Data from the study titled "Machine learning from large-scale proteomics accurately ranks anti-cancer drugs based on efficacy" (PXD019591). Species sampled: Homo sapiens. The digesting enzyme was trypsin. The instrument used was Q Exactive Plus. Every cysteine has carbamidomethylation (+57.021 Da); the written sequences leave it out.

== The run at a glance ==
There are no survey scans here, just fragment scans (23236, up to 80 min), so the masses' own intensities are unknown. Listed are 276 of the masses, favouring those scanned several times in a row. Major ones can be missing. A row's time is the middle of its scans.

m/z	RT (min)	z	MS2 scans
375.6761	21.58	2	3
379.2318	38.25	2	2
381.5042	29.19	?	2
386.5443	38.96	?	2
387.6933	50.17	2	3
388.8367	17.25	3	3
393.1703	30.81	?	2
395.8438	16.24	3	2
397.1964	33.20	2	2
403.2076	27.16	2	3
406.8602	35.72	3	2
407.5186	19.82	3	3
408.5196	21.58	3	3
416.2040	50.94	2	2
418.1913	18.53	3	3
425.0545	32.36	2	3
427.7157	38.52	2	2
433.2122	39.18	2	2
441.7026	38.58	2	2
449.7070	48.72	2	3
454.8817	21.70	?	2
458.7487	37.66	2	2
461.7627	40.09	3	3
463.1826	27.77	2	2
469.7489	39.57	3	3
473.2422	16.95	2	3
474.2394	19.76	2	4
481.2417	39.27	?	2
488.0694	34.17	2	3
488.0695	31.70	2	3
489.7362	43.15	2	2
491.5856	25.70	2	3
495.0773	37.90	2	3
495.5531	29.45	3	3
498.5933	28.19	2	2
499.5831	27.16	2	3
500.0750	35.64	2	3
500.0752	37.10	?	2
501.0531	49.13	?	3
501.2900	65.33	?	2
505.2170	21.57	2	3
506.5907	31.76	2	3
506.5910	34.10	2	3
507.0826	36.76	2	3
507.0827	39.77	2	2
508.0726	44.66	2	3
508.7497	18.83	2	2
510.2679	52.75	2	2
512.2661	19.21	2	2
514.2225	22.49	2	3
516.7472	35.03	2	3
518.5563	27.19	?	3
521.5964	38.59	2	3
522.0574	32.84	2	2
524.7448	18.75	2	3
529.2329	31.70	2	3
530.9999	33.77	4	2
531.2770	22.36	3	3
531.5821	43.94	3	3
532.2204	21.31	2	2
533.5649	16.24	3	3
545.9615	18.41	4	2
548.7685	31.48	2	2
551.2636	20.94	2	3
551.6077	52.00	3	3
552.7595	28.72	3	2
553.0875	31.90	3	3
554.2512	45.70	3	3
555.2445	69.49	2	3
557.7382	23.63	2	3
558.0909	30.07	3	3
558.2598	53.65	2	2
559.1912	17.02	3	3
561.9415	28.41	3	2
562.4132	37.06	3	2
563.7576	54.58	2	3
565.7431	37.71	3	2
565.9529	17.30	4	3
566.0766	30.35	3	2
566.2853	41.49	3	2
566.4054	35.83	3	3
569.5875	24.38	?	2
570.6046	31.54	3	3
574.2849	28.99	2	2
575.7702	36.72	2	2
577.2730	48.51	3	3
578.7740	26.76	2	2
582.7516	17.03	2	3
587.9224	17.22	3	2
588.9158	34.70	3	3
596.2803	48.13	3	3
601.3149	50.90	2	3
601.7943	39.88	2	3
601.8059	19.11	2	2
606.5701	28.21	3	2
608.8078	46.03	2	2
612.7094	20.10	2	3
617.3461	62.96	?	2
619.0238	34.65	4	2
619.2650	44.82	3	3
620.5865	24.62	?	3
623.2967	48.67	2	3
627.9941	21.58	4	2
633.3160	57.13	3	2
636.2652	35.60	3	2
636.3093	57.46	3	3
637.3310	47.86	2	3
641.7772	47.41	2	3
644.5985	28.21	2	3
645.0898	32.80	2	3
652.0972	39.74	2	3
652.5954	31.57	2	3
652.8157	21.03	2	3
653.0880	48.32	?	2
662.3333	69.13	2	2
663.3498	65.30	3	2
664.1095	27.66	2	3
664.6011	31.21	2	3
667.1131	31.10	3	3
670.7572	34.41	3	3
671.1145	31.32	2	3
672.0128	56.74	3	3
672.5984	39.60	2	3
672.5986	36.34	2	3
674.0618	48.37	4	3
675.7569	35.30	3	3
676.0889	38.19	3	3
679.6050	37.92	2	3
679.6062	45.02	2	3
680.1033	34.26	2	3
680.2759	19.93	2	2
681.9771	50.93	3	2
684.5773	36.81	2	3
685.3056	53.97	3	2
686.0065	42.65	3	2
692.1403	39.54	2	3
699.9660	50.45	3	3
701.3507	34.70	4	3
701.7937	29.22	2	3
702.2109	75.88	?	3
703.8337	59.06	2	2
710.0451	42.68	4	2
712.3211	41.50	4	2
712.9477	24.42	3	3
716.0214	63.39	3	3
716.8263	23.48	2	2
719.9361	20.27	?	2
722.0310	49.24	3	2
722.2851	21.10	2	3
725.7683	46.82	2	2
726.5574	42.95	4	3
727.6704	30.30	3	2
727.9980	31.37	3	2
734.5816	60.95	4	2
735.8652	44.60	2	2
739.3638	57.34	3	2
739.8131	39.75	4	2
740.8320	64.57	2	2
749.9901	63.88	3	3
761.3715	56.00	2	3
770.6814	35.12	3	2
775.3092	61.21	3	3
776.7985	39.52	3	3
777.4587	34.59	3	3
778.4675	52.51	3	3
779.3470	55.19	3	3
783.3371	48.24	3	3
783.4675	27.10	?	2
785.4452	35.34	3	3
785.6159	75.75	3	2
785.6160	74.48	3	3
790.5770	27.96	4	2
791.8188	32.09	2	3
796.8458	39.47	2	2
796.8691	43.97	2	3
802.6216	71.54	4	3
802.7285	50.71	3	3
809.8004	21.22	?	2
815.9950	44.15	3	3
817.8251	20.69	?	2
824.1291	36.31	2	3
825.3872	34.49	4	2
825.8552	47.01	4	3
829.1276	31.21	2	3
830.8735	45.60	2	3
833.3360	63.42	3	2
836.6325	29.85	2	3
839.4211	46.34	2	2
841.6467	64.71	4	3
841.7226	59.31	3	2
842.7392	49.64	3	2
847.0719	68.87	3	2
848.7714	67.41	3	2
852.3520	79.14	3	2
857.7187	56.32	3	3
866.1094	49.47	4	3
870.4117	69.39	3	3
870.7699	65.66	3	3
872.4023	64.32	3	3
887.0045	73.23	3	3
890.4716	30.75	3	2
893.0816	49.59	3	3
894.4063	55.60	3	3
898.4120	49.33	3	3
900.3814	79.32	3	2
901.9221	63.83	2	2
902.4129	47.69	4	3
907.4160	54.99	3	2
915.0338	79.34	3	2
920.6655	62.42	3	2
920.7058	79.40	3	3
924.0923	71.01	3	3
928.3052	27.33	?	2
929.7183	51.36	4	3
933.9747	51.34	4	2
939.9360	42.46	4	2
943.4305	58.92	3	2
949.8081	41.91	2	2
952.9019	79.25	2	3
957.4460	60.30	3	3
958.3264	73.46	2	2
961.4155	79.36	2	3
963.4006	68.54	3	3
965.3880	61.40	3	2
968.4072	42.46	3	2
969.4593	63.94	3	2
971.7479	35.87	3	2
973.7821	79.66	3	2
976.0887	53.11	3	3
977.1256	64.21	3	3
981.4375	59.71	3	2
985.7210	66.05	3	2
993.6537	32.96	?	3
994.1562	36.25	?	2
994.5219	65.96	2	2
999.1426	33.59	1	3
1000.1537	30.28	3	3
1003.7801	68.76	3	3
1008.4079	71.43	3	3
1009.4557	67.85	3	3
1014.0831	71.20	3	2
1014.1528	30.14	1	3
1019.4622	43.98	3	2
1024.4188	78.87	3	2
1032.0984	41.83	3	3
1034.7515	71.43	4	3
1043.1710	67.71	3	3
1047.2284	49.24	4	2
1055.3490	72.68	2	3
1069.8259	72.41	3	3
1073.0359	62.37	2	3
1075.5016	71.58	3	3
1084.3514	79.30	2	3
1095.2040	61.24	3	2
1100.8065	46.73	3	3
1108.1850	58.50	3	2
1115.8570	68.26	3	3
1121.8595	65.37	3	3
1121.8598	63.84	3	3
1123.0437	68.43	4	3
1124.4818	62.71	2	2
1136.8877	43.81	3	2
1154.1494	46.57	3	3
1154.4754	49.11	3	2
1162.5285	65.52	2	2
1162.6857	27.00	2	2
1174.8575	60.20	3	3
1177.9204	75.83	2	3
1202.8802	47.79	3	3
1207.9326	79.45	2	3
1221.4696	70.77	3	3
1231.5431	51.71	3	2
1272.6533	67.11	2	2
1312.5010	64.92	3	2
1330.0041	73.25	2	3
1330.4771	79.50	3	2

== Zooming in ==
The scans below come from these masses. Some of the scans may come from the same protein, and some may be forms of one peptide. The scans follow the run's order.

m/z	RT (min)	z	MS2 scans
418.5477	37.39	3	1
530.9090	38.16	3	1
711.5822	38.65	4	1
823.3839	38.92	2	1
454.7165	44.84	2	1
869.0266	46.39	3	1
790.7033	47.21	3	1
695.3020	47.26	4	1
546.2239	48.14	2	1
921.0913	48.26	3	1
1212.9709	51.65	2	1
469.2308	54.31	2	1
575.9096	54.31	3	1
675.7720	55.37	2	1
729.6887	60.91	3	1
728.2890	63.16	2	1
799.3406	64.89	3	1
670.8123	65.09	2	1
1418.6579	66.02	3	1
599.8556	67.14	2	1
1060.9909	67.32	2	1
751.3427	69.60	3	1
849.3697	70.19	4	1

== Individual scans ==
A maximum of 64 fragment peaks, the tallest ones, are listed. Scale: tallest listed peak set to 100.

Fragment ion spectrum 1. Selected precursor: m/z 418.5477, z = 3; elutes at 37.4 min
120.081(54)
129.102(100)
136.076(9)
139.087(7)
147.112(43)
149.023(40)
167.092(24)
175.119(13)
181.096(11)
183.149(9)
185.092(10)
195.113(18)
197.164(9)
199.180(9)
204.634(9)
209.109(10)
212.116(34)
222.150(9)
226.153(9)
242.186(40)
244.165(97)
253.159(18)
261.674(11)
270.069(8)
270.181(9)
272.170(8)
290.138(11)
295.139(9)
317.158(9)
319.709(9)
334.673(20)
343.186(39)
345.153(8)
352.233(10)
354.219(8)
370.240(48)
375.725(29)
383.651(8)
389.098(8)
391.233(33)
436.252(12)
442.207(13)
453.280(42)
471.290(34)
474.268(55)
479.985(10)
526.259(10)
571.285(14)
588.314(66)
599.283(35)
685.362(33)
Interpretation: KLQTPNT[Phospho]FPK
ID confidence: confident
Source protein: Nucleolar and coiled-body phosphoprotein 1 (NOLC1, Q14978)
Marked peaks:
y(1)-18	129.102
y(2)	244.165
y(5)-98	588.314
y(4)-98	474.268
imm(F)	120.081
b(3)	370.240
y(1)	147.112
b(4)-18	453.280
b(2)	242.186
y(6)-98^2	343.186
b(4)	471.290
y(6)-98	685.362
y(3)	391.233
b(3)-18	352.233
y(2)-18	226.153

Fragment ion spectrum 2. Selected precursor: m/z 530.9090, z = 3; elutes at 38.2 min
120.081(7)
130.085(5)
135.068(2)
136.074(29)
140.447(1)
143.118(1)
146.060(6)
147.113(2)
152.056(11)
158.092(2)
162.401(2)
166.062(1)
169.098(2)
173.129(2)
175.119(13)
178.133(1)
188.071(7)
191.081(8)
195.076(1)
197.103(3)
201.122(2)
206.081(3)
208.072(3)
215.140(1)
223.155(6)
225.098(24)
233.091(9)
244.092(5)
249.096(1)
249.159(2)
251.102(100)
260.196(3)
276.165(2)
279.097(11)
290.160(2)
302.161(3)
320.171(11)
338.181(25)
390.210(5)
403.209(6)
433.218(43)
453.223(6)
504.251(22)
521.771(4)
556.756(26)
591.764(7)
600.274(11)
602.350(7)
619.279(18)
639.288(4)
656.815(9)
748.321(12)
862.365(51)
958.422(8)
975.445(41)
Interpretation: DYLSHLNEDNNTR
ID confidence: confident
Source protein: Cleavage stimulation factor subunit 3 (CSTF3, Q12996)
Marked peaks:
a(2)	251.102
y(7)	862.365
y(8)	975.445
imm(Y)	136.074
y(9)^2	556.756
int. LSH	338.181
int. SH	225.098
y(4)	504.251
y(5)	619.279
y(1)	175.119
y(6)	748.321
b(2)	279.097
y(10)^2	600.274
int. LSH-18	320.171
y(11)^2	656.815
y(8)-17	958.422
y(10)-17^2	591.764
y(3)	390.210
int. NE	244.092
int. SH-28	197.103
y(2)	276.165
int. LS	201.122
y(1)-17	158.092
int. LS-28	173.129

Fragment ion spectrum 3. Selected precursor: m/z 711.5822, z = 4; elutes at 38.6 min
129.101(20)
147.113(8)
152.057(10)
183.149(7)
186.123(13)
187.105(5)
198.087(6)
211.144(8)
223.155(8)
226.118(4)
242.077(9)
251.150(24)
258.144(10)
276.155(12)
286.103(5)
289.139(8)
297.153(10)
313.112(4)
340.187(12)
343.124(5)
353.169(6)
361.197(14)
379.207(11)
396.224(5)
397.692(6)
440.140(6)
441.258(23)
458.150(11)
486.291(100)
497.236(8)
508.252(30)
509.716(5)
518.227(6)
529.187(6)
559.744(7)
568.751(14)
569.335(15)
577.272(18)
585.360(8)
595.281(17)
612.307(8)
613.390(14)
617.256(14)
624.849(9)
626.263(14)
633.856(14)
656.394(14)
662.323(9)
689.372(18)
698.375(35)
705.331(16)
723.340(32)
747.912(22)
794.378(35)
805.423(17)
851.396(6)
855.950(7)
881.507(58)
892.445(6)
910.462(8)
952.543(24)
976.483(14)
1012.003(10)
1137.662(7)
Interpretation: HLQESQAGS[Phospho]DTDVEEGKAPQAVPLEK
ID confidence: confident
Source protein: Mediator of DNA damage checkpoint protein 1 (MDC1, Q14676)
Marked peaks:
y(4)	486.291
y(8)	881.507
b(7)	794.378
y(13)^2	698.375
b(6)	723.340
b(4)	508.252
y(9)	952.543
b(2)	251.150
y(8)^2	441.258
y(14)^2	747.912
y(1)-18	129.101
b(5)-18	577.272
y(13)-18^2	689.372
b(5)	595.281
y(15)^2	805.423
b(6)-18	705.331
y(11)^2	569.335
y(19)-98^2	976.483
b(12)-98^2	626.263
y(12)^2	633.856
y(6)	656.394
b(3)-18	361.197
b(11)-98^2	568.751
int. GK	186.123
int. PLE	340.187
y(2)	276.155
b(3)	379.207
y(2)-18	258.144
y(20)-98^2	1012.003
int. APQ	297.153
y(12)-18^2	624.849
a(2)	223.155
int. PL	211.144
b(5)-18^2	289.139
y(1)	147.113
y(5)	585.360
y(16)^2	855.950
int. PL-28	183.149
y(11)	1137.662
b(7)^2	397.692
b(10)-98^2	518.227
b(8)	851.396
b(6)-18^2	353.169
int. PQAV	396.224
int. PQ	226.118

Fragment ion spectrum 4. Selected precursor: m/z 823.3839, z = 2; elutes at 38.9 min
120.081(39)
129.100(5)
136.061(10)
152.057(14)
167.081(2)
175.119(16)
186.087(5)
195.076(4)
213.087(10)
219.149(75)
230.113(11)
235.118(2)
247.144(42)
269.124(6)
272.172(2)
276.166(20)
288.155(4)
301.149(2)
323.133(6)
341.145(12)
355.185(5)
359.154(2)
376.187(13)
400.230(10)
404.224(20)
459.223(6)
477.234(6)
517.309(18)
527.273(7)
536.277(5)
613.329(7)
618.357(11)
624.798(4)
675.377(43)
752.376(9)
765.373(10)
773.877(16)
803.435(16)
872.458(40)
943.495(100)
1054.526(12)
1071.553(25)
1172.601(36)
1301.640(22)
Interpretation: FVETQAS[Phospho]QGTLQTR
ID confidence: confident
Source protein: DNA-dependent protein kinase catalytic subunit (PRKDC, P78527)
Marked peaks:
y(9)-98	943.495
a(2)	219.149
y(6)	675.377
b(2)	247.144
y(8)-98	872.458
imm(F)	120.081
y(11)-98	1172.601
y(10)-98	1071.553
y(12)-98	1301.640
y(3)	404.224
y(2)	276.166
y(4)	517.309
y(1)	175.119
y(7)	803.435
b(3)	376.187
int. ETQ-18	341.145
y(5)	618.357
int. TQ	230.113
b(4)	477.234
b(4)-18	459.223
int. QG	186.087
y(10)-98^2	536.277
int. ETQ	359.154
int. TQA	301.149

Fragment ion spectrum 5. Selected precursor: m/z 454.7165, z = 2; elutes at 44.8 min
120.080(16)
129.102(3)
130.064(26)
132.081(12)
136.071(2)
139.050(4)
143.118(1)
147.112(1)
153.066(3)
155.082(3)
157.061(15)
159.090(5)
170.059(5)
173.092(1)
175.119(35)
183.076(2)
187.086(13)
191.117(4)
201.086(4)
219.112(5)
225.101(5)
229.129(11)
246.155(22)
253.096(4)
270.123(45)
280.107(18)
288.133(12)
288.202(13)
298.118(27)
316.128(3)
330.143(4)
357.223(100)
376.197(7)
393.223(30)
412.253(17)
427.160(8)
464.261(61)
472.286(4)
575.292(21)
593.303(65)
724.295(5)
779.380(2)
Interpretation: EWEAFAR
ID confidence: confident
Source protein: Phosphoglycerate kinase 1 (PGK1, P00558)
Marked peaks:
y(5)	593.303
y(4)	464.261
y(1)	175.119
y(3)	393.223
b(2)-18	298.118
y(2)	246.155
y(5)-18	575.292
imm(F)	120.080
a(2)	288.133
y(2)-17	229.129
b(3)-18	427.160
y(3)-17	376.197
imm(W)	159.090
int. AF	219.112
int. AF-28	191.117
int. EA	201.086
b(2)	316.128
int. EA-18	183.076
y(6)	779.380
int. EA-28	173.092

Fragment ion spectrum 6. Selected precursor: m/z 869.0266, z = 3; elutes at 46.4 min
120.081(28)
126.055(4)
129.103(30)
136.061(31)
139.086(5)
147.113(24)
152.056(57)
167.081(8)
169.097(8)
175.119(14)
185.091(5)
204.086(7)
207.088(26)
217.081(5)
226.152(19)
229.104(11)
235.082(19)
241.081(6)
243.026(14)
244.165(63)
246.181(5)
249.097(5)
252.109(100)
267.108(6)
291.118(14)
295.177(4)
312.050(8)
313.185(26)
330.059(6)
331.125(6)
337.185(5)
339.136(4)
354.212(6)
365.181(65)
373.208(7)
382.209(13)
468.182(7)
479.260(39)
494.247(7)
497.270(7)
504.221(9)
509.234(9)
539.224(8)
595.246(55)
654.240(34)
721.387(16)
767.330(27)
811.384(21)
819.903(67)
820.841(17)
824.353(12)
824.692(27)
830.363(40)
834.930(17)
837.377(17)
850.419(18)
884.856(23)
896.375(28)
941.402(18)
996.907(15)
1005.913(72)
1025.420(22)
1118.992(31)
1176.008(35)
Interpretation: HNSEADLEESFNEHELEPSS[Phospho]PK
ID confidence: confident
Source protein: PHD finger protein 6 (PHF6, Q8IWS0)
Marked peaks:
b(2)	252.109
b(17)^2	1005.913
y(2)	244.165
y(5)	595.246
b(6)	654.240
y(1)-18	129.103
imm(F)	120.081
b(8)	896.375
b(7)	767.330
y(3)-98	313.185
y(1)	147.113
b(15)^2	884.856
b(9)	1025.420
b(2)-17	235.082
b(16)^2	941.402
y(7)	837.377
b(17)-18^2	996.907
int. EHEL	509.234
b(5)	539.224
int. PS-18	167.081
b(4)	468.182
y(5)-98	497.270
int. EH	267.108
int. NSE	331.125
int. PS	185.091
int. EH-18	249.097
int. SE	217.081
b(3)	339.136

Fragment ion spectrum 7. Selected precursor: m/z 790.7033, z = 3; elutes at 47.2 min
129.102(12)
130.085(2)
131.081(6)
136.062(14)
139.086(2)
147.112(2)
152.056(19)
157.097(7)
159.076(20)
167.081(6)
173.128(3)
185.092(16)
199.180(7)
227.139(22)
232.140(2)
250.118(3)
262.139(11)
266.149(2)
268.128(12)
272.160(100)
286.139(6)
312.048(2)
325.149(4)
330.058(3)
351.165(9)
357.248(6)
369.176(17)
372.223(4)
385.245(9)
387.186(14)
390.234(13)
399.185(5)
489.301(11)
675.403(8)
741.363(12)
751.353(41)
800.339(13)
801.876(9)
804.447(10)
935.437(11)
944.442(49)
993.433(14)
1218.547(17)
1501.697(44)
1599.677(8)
Interpretation: SAIIPSTTPSVDS[Phospho]DDESVVKDK
ID confidence: likely
Also possible: SAIIPSTTPS[Phospho]VDSDDESVVKDK, unlikely
These differ only in where the modification sits.
Source protein: Rab11 family-interacting protein 1 (RAB11FIP1, Q6WKZ4)
Marked peaks (best match):
b(3)	272.160
y(18)-98^2	944.442
y(14)-98	1501.697
y(14)-98^2	751.353
b(2)	159.076
y(11)-98	1218.547
int. PS	185.092
y(18)^2	993.433
int. PSTT	387.186
y(3)	390.234
y(14)^2	800.339
int. PST-18	268.128
y(1)-18	129.102
y(2)	262.139
y(4)	489.301
y(7)	804.447
b(4)	385.245
y(15)-98^2	801.876
y(6)	675.403
y(14)	1599.677
int. PS-28	157.097
int. PS-18	167.081
a(4)	357.248
a(2)	131.081
int. PST	286.139
int. PSVD	399.185
y(3)-18	372.223
y(1)-17	130.085
y(1)	147.112

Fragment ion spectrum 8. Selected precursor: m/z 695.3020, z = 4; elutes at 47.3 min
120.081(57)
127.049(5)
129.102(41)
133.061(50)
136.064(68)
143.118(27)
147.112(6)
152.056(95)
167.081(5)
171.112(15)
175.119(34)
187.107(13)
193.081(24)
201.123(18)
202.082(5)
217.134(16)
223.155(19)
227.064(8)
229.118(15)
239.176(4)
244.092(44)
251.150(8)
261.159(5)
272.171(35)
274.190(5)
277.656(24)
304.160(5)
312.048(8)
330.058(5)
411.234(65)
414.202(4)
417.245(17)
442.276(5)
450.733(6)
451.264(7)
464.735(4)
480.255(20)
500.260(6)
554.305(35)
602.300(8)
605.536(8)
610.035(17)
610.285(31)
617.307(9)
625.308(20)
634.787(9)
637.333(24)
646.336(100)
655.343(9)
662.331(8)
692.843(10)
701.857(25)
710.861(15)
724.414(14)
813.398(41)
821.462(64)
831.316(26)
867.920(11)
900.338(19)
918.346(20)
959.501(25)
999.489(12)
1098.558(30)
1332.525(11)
Interpretation: DQPPFGDSDDSVEADKSS[Phospho]PGIHLER
ID confidence: likely
Also possible: DQPPFGDSDDSVEADKS[Phospho]SPGIHLER, unlikely
These differ only in where the modification sits.
Source protein: Mediator of DNA damage checkpoint protein 1 (MDC1, Q14676)
Marked peaks (best match):
y(12)-98^2	646.336
y(7)^2	411.234
y(7)	821.462
imm(F)	120.081
b(2)	244.092
y(4)	554.305
y(1)	175.119
y(4)^2	277.656
y(3)	417.245
y(13)-98^2	710.861
y(6)	724.414
y(10)^2	602.300
b(2)-17	227.064
y(2)	304.160

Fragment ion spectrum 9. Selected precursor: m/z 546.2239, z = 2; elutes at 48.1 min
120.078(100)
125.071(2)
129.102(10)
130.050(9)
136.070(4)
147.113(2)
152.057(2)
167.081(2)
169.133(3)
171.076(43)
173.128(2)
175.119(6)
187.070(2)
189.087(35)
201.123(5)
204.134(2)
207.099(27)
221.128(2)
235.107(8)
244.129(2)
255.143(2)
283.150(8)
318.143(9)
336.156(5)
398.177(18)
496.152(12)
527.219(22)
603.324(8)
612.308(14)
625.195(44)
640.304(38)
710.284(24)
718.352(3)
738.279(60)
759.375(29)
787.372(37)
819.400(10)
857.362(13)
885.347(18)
Interpretation: RGS[Phospho]DELFST
ID confidence: confident
Source protein: Polypyrimidine tract-binding protein 1 (PTBP1, P26599)
Marked peaks:
b(6)	738.279
b(5)	625.195
b(6)-98	640.304
b(7)-98	787.372
y(2)-18	189.087
y(2)	207.099
a(6)	710.284
b(5)-98	527.219
b(4)-98	398.177
b(7)	885.347
b(4)	496.152
b(3)-98	283.150
int. FS	235.107
y(3)-18	336.156

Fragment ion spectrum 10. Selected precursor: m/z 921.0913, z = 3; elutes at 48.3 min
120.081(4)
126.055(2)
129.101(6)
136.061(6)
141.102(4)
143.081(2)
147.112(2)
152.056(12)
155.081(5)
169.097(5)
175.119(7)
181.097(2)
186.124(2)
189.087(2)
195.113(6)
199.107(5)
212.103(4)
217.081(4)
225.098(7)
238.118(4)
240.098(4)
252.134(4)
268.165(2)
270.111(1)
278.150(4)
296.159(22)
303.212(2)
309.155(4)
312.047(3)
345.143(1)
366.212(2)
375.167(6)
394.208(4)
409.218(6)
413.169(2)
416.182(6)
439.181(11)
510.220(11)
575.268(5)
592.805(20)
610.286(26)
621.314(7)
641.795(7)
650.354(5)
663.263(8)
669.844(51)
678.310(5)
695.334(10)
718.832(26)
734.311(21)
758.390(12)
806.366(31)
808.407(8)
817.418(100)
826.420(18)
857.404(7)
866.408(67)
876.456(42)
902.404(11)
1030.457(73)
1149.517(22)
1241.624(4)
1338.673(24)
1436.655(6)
Interpretation: SHPPEDAPAQPPTPGPAAS[Phospho]PEQLSFR
ID confidence: confident
Source protein: Protein scribble homolog (SCRIB, Q14160)
Marked peaks:
y(16)-98^2	817.418
b(10)	1030.457
y(16)^2	866.408
y(13)-98^2	669.844
y(7)	876.456
y(13)^2	718.832
y(13)-98	1338.673
int. PPT	296.159
b(7)	734.311
y(11)-98^2	592.805
int. PPEDA	510.220
int. PPED	439.181
b(9)	902.404
y(16)-18^2	857.404
y(11)^2	641.795
y(1)	175.119
b(2)	225.098
y(12)-98^2	621.314
y(13)	1436.655
y(3)	409.218
int. PP	195.113
b(8)^2	416.182
int. AP	169.097
int. PT	199.107
int. PG	155.081
int. PGP	252.134
y(12)-98	1241.624
int. AP-28	141.102
int. PAQP	394.208
int. PPT-18	278.150
imm(F)	120.081
int. AA	143.081
int. PEDA	413.169
int. PT-18	181.097

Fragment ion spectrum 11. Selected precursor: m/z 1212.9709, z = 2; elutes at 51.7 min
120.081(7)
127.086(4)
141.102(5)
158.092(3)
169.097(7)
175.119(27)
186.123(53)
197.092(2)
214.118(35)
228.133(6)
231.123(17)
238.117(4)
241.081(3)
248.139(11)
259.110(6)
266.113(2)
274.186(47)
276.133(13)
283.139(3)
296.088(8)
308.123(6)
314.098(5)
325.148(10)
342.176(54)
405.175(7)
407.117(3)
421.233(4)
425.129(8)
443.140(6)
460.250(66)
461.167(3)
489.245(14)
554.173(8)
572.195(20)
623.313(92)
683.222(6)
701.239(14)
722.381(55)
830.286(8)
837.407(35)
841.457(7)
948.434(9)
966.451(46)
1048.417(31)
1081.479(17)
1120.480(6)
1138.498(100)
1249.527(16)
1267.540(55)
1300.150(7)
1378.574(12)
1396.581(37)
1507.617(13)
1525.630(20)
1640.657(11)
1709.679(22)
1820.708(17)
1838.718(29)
Interpretation: NVQFES[Phospho]DEEEGDEDVYGEVR
ID confidence: confident
Source protein: U5 small nuclear ribonucleoprotein 200 kDa helicase (SNRNP200, O75643)
Marked peaks:
y(10)	1138.498
y(5)	623.313
y(4)	460.250
y(11)	1267.540
y(6)	722.381
b(3)	342.176
a(2)	186.123
y(2)	274.186
y(8)	966.451
y(12)	1396.581
y(7)	837.407
b(2)	214.118
y(16)-98	1838.718
y(1)	175.119
y(15)-98	1709.679
y(13)	1525.630
y(9)	1081.479
y(11)-18	1249.527
b(4)	489.245
y(13)-18	1507.617
int. QF	276.133
y(12)-18	1378.574
int. QF-28	248.139
y(14)	1640.657
b(3)-17	325.148
y(8)-18	948.434
int. QFE	405.175
imm(F)	120.081
int. VQ	228.133
y(10)-18	1120.480
y(1)-17	158.092
b(2)-17	197.092

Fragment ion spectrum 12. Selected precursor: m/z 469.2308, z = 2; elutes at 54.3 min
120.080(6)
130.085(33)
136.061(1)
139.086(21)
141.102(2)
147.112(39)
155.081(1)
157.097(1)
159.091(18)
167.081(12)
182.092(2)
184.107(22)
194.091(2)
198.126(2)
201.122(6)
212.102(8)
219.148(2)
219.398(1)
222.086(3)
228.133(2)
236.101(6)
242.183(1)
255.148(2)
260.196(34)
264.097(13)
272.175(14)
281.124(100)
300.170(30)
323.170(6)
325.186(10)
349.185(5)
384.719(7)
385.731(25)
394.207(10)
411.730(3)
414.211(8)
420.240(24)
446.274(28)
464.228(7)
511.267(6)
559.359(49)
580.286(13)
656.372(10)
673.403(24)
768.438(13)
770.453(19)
Interpretation: S[Phospho]PNLWLK
ID confidence: confident
Source protein: DNA-dependent protein kinase catalytic subunit (PRKDC, P78527)
Marked peaks:
b(3)-98	281.124
y(4)	559.359
y(1)	147.112
y(2)	260.196
y(1)-17	130.085
int. LW	300.170
y(3)	446.274
y(6)^2	385.731
precursor-98^2	420.240
y(5)	673.403
int. PN-28	184.107
y(6)	770.453
imm(W)	159.091
int. LW-28	272.175
b(5)-98	580.286
b(2)-98	167.081
y(5)-17	656.372
int. PNL	325.186
b(4)-98	394.207
int. PN	212.102
int. NLW	414.211
int. PNLW	511.267
int. NL	228.133

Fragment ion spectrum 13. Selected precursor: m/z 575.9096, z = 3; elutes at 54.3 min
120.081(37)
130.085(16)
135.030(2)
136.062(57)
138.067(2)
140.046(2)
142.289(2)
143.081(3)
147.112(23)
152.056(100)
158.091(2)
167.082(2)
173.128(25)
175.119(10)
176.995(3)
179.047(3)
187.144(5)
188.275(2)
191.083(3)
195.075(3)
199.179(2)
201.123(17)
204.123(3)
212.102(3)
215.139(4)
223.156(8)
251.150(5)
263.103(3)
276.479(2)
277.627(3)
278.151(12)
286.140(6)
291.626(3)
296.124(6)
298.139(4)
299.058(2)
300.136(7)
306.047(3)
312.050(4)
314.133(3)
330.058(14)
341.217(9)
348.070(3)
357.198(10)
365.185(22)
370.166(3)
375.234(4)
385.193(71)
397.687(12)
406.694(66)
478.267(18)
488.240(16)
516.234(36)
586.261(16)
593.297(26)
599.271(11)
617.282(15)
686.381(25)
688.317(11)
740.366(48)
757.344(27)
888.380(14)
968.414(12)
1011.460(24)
Interpretation: RNNMTAS[Phospho]MFDLSMK
ID confidence: confident
Source protein: Rab11 family-interacting protein 1 (RAB11FIP1, Q6WKZ4) (or a close relative)
Marked peaks:
b(3)	385.193
y(6)	740.366
imm(F)	120.081
b(4)	516.234
b(7)-98	757.344
y(5)	593.297
int. LS-28	173.128
y(9)-98	1011.460
y(1)	147.112
y(3)	365.185
y(4)	478.267
int. LS	201.123
a(4)	488.240
y(1)-17	130.085
b(5)	617.282
b(8)-98	888.380
y(2)	278.151
b(5)-18	599.271
b(6)	688.317
a(3)	357.198
b(5)-18^2	300.136
int. FD	263.103

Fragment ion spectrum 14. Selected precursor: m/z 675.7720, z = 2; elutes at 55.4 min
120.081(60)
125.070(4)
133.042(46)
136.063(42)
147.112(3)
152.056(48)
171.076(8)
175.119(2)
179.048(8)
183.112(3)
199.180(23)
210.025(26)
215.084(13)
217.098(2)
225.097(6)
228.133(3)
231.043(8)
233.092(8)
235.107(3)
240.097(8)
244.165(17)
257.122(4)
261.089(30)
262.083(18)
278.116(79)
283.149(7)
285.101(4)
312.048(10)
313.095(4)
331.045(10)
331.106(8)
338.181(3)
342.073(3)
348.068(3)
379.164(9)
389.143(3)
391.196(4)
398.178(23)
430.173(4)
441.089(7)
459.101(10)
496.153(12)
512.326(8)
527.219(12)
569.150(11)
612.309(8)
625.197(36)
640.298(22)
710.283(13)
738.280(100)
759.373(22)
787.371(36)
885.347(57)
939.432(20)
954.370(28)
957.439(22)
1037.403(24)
Against scan 9, this peptide measures about 259.10 Da heavier. Shared peaks include scan 9's b(4), b(5), b(6) and b(7).
Interpretation: RGS[Phospho]DELFSTCV
ID confidence: confident
Source protein: Polypyrimidine tract-binding protein 1 (PTBP1, P26599)
Marked peaks:
b(6)	738.280
y(2)	278.116
imm(F)	120.081
b(7)	885.347
imm(C(cam))	133.042
b(7)-98	787.371
b(5)	625.197
b(8)-18	954.370
b(4)-98	398.178
b(6)-98	640.298
int. TC	262.083
a(6)	710.283
b(5)-98	527.219
b(4)	496.153
y(3)	379.164
b(3)-98	283.149
int. FS	235.107
int. FS-18	217.098

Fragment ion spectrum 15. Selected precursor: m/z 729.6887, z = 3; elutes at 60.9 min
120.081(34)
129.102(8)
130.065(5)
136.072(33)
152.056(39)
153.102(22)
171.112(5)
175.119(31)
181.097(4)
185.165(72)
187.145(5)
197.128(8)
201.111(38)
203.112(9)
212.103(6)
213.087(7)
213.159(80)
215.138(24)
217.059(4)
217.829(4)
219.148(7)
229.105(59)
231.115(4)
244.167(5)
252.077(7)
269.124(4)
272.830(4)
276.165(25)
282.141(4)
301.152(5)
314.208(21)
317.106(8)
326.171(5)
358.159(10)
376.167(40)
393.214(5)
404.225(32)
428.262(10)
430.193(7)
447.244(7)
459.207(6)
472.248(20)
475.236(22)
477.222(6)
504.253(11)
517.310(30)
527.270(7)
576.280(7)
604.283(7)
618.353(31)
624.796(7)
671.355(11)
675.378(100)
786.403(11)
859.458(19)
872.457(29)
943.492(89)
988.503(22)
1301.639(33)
Relative to scan 4, the neutral mass is about 541.29 Da heavier. Shared peaks include that scan's y(1), y(2), y(3), y(4), y(5) and y(6).
Interpretation: VLTPMFVETQAS[Phospho]QGTLQTR
ID confidence: confident
Source protein: DNA-dependent protein kinase catalytic subunit (PRKDC, P78527)
Marked peaks:
y(6)	675.378
y(9)-98	943.492
b(2)	213.159
a(2)	185.165
int. PMF	376.167
imm(F)	120.081
y(12)-98	1301.639
y(3)	404.225
y(5)	618.353
y(1)	175.119
y(4)	517.310
y(8)-98	872.457
y(2)	276.165
int. LT	215.138
int. PMFV	475.236
b(3)	314.208
y(9)-98^2	472.248
y(7)-17	786.403
b(6)-18	671.355
int. LT-18	197.128
int. PMFVE	604.283
int. ETQA	430.193
y(7)-18^2	393.214
int. LT-28	187.145
int. TQA	301.152

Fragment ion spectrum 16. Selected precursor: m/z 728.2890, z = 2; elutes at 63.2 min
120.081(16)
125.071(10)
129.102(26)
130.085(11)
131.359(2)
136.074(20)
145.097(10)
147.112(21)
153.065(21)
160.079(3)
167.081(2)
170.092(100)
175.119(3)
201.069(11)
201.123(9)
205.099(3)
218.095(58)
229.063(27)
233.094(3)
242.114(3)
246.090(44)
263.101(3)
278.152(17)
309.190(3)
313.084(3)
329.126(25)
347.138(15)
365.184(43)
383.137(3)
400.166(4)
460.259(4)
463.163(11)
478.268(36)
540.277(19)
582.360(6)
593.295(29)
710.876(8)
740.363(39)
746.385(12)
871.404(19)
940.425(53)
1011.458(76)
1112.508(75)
Against scan 13, this peptide measures about 270.14 Da lighter. Recurring here: that scan's y(1), y(2), y(3), y(4), y(5) and y(6). Shifted by that mass: scan 13's b(4) to 246.090 (b(2) here), b(5) to 347.138 (b(3) here).
Interpretation: NMTAS[Phospho]MFDLSMK
ID confidence: confident
Source protein: Rab11 family-interacting protein 1 (RAB11FIP1, Q6WKZ4) (or a close relative)
Marked peaks:
y(9)-98	1011.458
y(10)-98	1112.508
a(2)	218.095
y(8)-98	940.425
b(2)	246.090
y(3)	365.184
y(6)	740.363
y(4)	478.268
y(5)	593.295
b(2)-17	229.063
y(1)-18	129.102
b(3)-18	329.126
y(1)	147.112
y(7)	871.404
y(2)	278.152
imm(F)	120.081
b(3)	347.138
y(1)-17	130.085
int. LS	201.123
y(4)-18	460.259
b(4)-18	400.166
int. MT	233.094
int. MT-28	205.099
int. FD	263.101

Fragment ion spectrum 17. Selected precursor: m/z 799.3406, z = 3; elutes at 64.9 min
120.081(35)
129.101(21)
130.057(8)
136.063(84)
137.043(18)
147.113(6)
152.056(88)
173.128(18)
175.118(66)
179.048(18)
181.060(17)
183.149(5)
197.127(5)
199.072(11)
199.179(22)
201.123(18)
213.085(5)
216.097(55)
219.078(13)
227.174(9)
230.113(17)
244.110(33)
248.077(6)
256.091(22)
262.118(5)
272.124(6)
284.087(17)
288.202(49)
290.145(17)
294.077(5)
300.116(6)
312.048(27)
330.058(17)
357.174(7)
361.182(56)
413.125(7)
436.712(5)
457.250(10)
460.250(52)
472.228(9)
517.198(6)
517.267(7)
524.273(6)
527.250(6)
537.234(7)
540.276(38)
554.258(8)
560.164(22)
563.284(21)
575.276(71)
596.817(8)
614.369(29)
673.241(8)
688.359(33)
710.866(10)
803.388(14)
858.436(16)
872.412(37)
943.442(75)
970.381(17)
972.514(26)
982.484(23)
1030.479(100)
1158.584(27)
Interpretation: SQSSSLLDM[Oxidation]GNMSAS[Phospho]DLDVADR with an M+1 precursor
ID confidence: possible
Also possible: SQSSSLLDMGNM[Oxidation]SAS[Phospho]DLDVADR with an M+1 precursor, possible
These differ only in where the modification sits.
Source protein: Isoform 2 of Exocyst complex component 1 (EXOC1, Q9NV70-2) (or a close relative)
Marked peaks (best match):
y(10)-98	1030.479
y(9)-98	943.442
y(5)	575.276
y(1)	175.118
y(3)	361.182
b(2)	216.097
y(4)	460.250
y(8)-98	872.412
y(6)	688.359
int. LL-28	199.179
int. SL	201.123
int. SL-28	173.128
y(8)	970.381
y(2)	290.145
y(7)	803.388
int. MS	219.078
b(2)-17	199.072
int. LL	227.174
y(9)-98^2	472.228
y(8)-98^2	436.712

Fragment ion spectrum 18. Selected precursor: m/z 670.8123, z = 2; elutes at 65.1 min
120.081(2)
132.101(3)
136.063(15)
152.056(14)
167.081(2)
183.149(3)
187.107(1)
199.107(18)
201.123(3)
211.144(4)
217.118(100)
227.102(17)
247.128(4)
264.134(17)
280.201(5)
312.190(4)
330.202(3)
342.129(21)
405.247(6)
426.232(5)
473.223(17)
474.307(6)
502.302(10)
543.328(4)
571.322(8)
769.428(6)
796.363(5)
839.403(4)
Interpretation: TPLSQSMS[Phospho]VLPT
ID confidence: unlikely
Also possible: TPLSQS[Phospho]MSVLPT, unlikely; T[Phospho]PLSQSMSVLPT, unlikely; TPLS[Phospho]QSMSVLPT, unlikely
These differ only in where the modification sits.
Source protein: Rab11 family-interacting protein 1 (RAB11FIP1, Q6WKZ4), if the peptide is right
Marked peaks (best match):
y(2)	217.118
b(2)	199.107
int. PLSQ	426.232
b(3)	312.190
int. PL	211.144
y(3)	330.202
int. PL-28	183.149
int. LS	201.123

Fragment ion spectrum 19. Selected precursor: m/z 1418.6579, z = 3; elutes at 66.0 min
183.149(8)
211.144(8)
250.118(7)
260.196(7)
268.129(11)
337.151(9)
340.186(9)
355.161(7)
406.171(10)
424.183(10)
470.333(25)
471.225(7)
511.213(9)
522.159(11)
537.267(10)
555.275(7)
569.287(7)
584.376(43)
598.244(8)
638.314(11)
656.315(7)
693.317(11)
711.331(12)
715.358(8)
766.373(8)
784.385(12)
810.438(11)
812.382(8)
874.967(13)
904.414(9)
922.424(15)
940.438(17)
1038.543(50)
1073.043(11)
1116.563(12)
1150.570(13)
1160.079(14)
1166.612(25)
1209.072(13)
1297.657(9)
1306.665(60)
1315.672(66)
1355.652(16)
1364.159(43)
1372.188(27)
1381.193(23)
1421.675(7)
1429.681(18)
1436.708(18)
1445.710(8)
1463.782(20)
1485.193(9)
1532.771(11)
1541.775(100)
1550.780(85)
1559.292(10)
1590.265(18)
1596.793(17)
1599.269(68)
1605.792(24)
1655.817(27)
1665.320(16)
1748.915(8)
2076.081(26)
Interpretation: SSS[Phospho]PTSSLTQPIEMPTLSSS[Phospho]PTEERPTVGPGQQDNPLLK
ID confidence: possible
Also possible: S[Phospho]SSPTSSLTQPIEMPTLSSS[Phospho]PTEERPTVGPGQQDNPLLK, unlikely; SS[Phospho]SPTSSLTQPIEMPTLSSS[Phospho]PTEERPTVGPGQQDNPLLK, unlikely
These differ only in where the modification sits.
Source protein: Lysine-specific demethylase 3B (KDM3B, Q7LBC6), if the peptide is right
Marked peaks (best match):
y(29)-98^2	1550.780
y(25)-98^2	1315.672
y(19)^2	1038.543
y(5)	584.376
y(19)	2076.081
y(4)	470.333
y(11)	1166.612
y(26)-98^2	1381.193
y(14)	1463.782
y(25)-18^2	1355.652
y(31)-98^2	1665.320
y(22)-98^2	1160.079
y(16)^2	874.967
y(22)^2	1209.072
y(21)-98^2	1116.563
y(15)^2	810.438
y(20)-98^2	1073.043
b(5)-18	522.159
int. PIE	340.186
y(16)	1748.915
y(27)-98^2	1445.710
int. PI	211.144
int. PI-28	183.149
y(2)	260.196
y(26)-17^2	1421.675
int. PIEM	471.225

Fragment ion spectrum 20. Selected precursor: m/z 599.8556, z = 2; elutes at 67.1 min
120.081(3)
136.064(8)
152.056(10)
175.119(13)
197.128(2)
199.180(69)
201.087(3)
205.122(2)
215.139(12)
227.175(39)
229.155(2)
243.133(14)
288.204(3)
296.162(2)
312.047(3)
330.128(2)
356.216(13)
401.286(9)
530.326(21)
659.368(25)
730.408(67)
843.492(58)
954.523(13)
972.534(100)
Interpretation: LLELAEELLR
ID confidence: confident
Source protein: T-complex protein 1 subunit theta (CCT8, P50990)
Marked peaks:
y(8)	972.534
a(2)	199.180
y(6)	730.408
y(7)	843.492
b(2)	227.175
y(5)	659.368
y(4)	530.326
int. LE	243.133
y(8)-18	954.523
b(3)	356.216
y(1)	175.119
int. LE-28	215.139
y(3)	401.286
int. AE	201.087
y(2)	288.204
int. AEE	330.128

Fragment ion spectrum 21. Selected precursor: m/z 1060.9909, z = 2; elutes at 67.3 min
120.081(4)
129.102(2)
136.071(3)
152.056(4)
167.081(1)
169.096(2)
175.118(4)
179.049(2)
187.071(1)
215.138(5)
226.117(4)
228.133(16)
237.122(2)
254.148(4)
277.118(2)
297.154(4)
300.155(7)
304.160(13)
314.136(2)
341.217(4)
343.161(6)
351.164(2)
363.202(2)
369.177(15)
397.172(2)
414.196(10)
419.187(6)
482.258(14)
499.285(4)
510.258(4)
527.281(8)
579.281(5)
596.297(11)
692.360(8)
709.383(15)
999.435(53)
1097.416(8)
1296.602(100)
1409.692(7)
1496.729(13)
Interpretation: ADLNLSLPSIPEVAS[Phospho]DDER
ID confidence: confident
Source protein: Rab11 family-interacting protein 1 (RAB11FIP1, Q6WKZ4)
Marked peaks:
y(12)-98	1296.602
y(9)-98	999.435
int. LN	228.133
b(7)-18	709.383
y(2)	304.160
y(14)-98	1496.729
b(6)-18	596.297
b(4)	414.196
b(5)	527.281
y(9)	1097.416
y(13)-98	1409.692
b(3)	300.155
int. DLN	343.161
y(3)	419.187
a(5)	499.285
y(1)	175.118
b(5)-17	510.258
int. LNL	341.217
b(4)-17	397.172
b(2)	187.071

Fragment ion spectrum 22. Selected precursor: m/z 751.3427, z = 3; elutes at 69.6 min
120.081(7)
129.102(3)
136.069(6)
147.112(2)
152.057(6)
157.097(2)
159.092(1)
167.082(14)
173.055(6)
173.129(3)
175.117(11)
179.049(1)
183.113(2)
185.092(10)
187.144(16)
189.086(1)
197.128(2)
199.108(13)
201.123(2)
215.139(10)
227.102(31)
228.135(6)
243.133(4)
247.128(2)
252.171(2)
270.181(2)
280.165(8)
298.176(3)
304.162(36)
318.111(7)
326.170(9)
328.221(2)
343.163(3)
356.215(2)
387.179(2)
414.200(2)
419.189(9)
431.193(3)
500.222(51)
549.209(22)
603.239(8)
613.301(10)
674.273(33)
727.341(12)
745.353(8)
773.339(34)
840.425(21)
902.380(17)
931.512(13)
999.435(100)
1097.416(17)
Relative to scan 21, the neutral mass is about 131.04 Da heavier. Recurring here: scan 21's y(1), y(2), y(3) and y(9). Moved by the same mass: scan 21's b(2) to 318.111 (b(3) here), b(3) to 431.193 (b(4) here).
Interpretation: MADLNLSLPSIPEVAS[Phospho]DDER
ID confidence: confident
Source protein: Rab11 family-interacting protein 1 (RAB11FIP1, Q6WKZ4)
Marked peaks:
y(9)-98	999.435
y(9)-98^2	500.222
y(2)	304.162
y(7)-98	773.339
y(6)-98	674.273
int. PE	227.102
y(9)^2	549.209
b(8)-18	840.425
y(8)-98	902.380
y(9)	1097.416
int. PS-18	167.082
int. PE-28	199.108
b(7)-18	727.341
y(1)	175.117
int. PS	185.092
y(3)	419.189
int. PEV	326.170
int. SLP-18	280.165
b(7)	745.353
y(5)-98	603.239
b(3)	318.111
int. LN	228.135
b(4)	431.193
int. DLN	343.163
int. LS-28	173.129
int. SLP	298.176
int. LS	201.123
int. PS-28	157.097
int. ADLN	414.200
y(7)-98^2	387.179
int. LS-18	183.113

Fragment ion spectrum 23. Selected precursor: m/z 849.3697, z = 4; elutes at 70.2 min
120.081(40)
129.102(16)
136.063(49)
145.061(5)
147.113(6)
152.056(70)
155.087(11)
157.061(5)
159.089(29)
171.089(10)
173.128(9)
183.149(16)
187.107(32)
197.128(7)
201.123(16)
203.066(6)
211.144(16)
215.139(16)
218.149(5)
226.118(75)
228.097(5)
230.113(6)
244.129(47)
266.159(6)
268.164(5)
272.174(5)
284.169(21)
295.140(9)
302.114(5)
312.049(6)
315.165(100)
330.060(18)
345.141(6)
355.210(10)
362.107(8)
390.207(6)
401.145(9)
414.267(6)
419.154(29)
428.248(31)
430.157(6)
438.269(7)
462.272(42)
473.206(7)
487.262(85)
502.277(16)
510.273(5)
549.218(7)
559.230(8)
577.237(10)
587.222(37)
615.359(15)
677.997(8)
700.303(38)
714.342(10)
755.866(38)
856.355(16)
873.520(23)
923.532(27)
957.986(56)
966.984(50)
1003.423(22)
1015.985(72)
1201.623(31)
Interpretation: SS[Phospho]FDWLTGSSTDPLVDHTS[Phospho]PSSDSLLFAHK
ID confidence: unlikely
Also possible: S[Phospho]SFDWLTGSSTDPLVDHTS[Phospho]PSSDSLLFAHK, unlikely; SSFDWLT[Phospho]GSSTDPLVDHTS[Phospho]PSSDSLLFAHK, unlikely; SSFDWLTGS[Phospho]STDPLVDHTS[Phospho]PSSDSLLFAHK, unlikely
These differ only in where the modification sits.
Source protein: DNA-dependent protein kinase catalytic subunit (PRKDC, P78527), if the peptide is right
Marked peaks (best match):
y(18)^2	1015.985
imm(F)	120.081
y(11)	1201.623
imm(W)	159.089
b(4)-98	419.154
y(2)	284.169
y(4)	502.277
y(1)-18	129.102
y(5)	615.359
y(3)	355.210
y(1)	147.113
y(2)-18	266.159
b(2)-98	157.061

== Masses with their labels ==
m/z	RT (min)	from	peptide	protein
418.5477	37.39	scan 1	KLQTPNT[Phospho]FPK	NOLC1
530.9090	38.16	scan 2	DYLSHLNEDNNTR	CSTF3
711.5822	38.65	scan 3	HLQESQAGS[Phospho]DTDVEEGKAPQAVPLEK	MDC1
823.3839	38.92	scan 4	FVETQAS[Phospho]QGTLQTR	PRKDC
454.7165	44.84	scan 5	EWEAFAR	PGK1
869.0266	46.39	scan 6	HNSEADLEESFNEHELEPSS[Phospho]PK	PHF6
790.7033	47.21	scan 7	SAIIPSTTPSVDS[Phospho]DDESVVKDK (site uncertain)	RAB11FIP1
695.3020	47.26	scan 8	DQPPFGDSDDSVEADKSS[Phospho]PGIHLER (site uncertain)	MDC1
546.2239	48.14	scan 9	RGS[Phospho]DELFST	PTBP1
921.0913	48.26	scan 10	SHPPEDAPAQPPTPGPAAS[Phospho]PEQLSFR	SCRIB
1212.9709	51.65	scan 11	NVQFES[Phospho]DEEEGDEDVYGEVR	SNRNP200
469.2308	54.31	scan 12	S[Phospho]PNLWLK	PRKDC
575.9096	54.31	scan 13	RNNMTAS[Phospho]MFDLSMK	RAB11FIP1 (or a close relative)
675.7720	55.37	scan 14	RGS[Phospho]DELFSTCV	PTBP1
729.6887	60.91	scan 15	VLTPMFVETQAS[Phospho]QGTLQTR	PRKDC
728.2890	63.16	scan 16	NMTAS[Phospho]MFDLSMK	RAB11FIP1 (or a close relative)
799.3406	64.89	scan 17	SQSSSLLDM[Oxidation]GNMSAS[Phospho]DLDVADR with an M+1 precursor (site uncertain)	EXOC1 (or a close relative)
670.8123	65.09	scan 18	TPLSQSMS[Phospho]VLPT (only a guess)	RAB11FIP1, if the peptide is right
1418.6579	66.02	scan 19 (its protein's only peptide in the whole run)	SSS[Phospho]PTSSLTQPIEMPTLSSS[Phospho]PTEERPTVGPGQQDNPLLK (only a guess)	KDM3B, if the peptide is right (rests on one peptide)
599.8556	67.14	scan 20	LLELAEELLR	CCT8
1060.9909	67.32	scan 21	ADLNLSLPSIPEVAS[Phospho]DDER	RAB11FIP1
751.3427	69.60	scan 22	MADLNLSLPSIPEVAS[Phospho]DDER	RAB11FIP1
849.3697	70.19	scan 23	SS[Phospho]FDWLTGSSTDPLVDHTS[Phospho]PSSDSLLFAHK (only a guess)	PRKDC, if the peptide is right

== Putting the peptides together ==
- Scans 3 and 8: 2 peptides of Mediator of DNA damage checkpoint protein 1 (MDC1, Q14676). These scans cover residues 368-393 and 488-512 of its 2089 residues.
- Scans 4, 12 and 15: 3 peptides of DNA-dependent protein kinase catalytic subunit (PRKDC, P78527). These scans cover residues 1203-1209 and 2601-2619 of its 4128 residues. Scan 23 may belong here too.
- Scans 7, 13, 16, 21 and 22: 5 peptides of Rab11 family-interacting protein 1 (RAB11FIP1, Q6WKZ4). These scans cover residues 150-163, 190-211 and 952-971 of its 1283 residues. 2 of the peptides could also come from a close relative. Scan 18 may belong here too.
- Scans 9 and 14: 2 peptides of Polypyrimidine tract-binding protein 1 (PTBP1, P26599). These scans cover residues 14-24 of its 557 residues.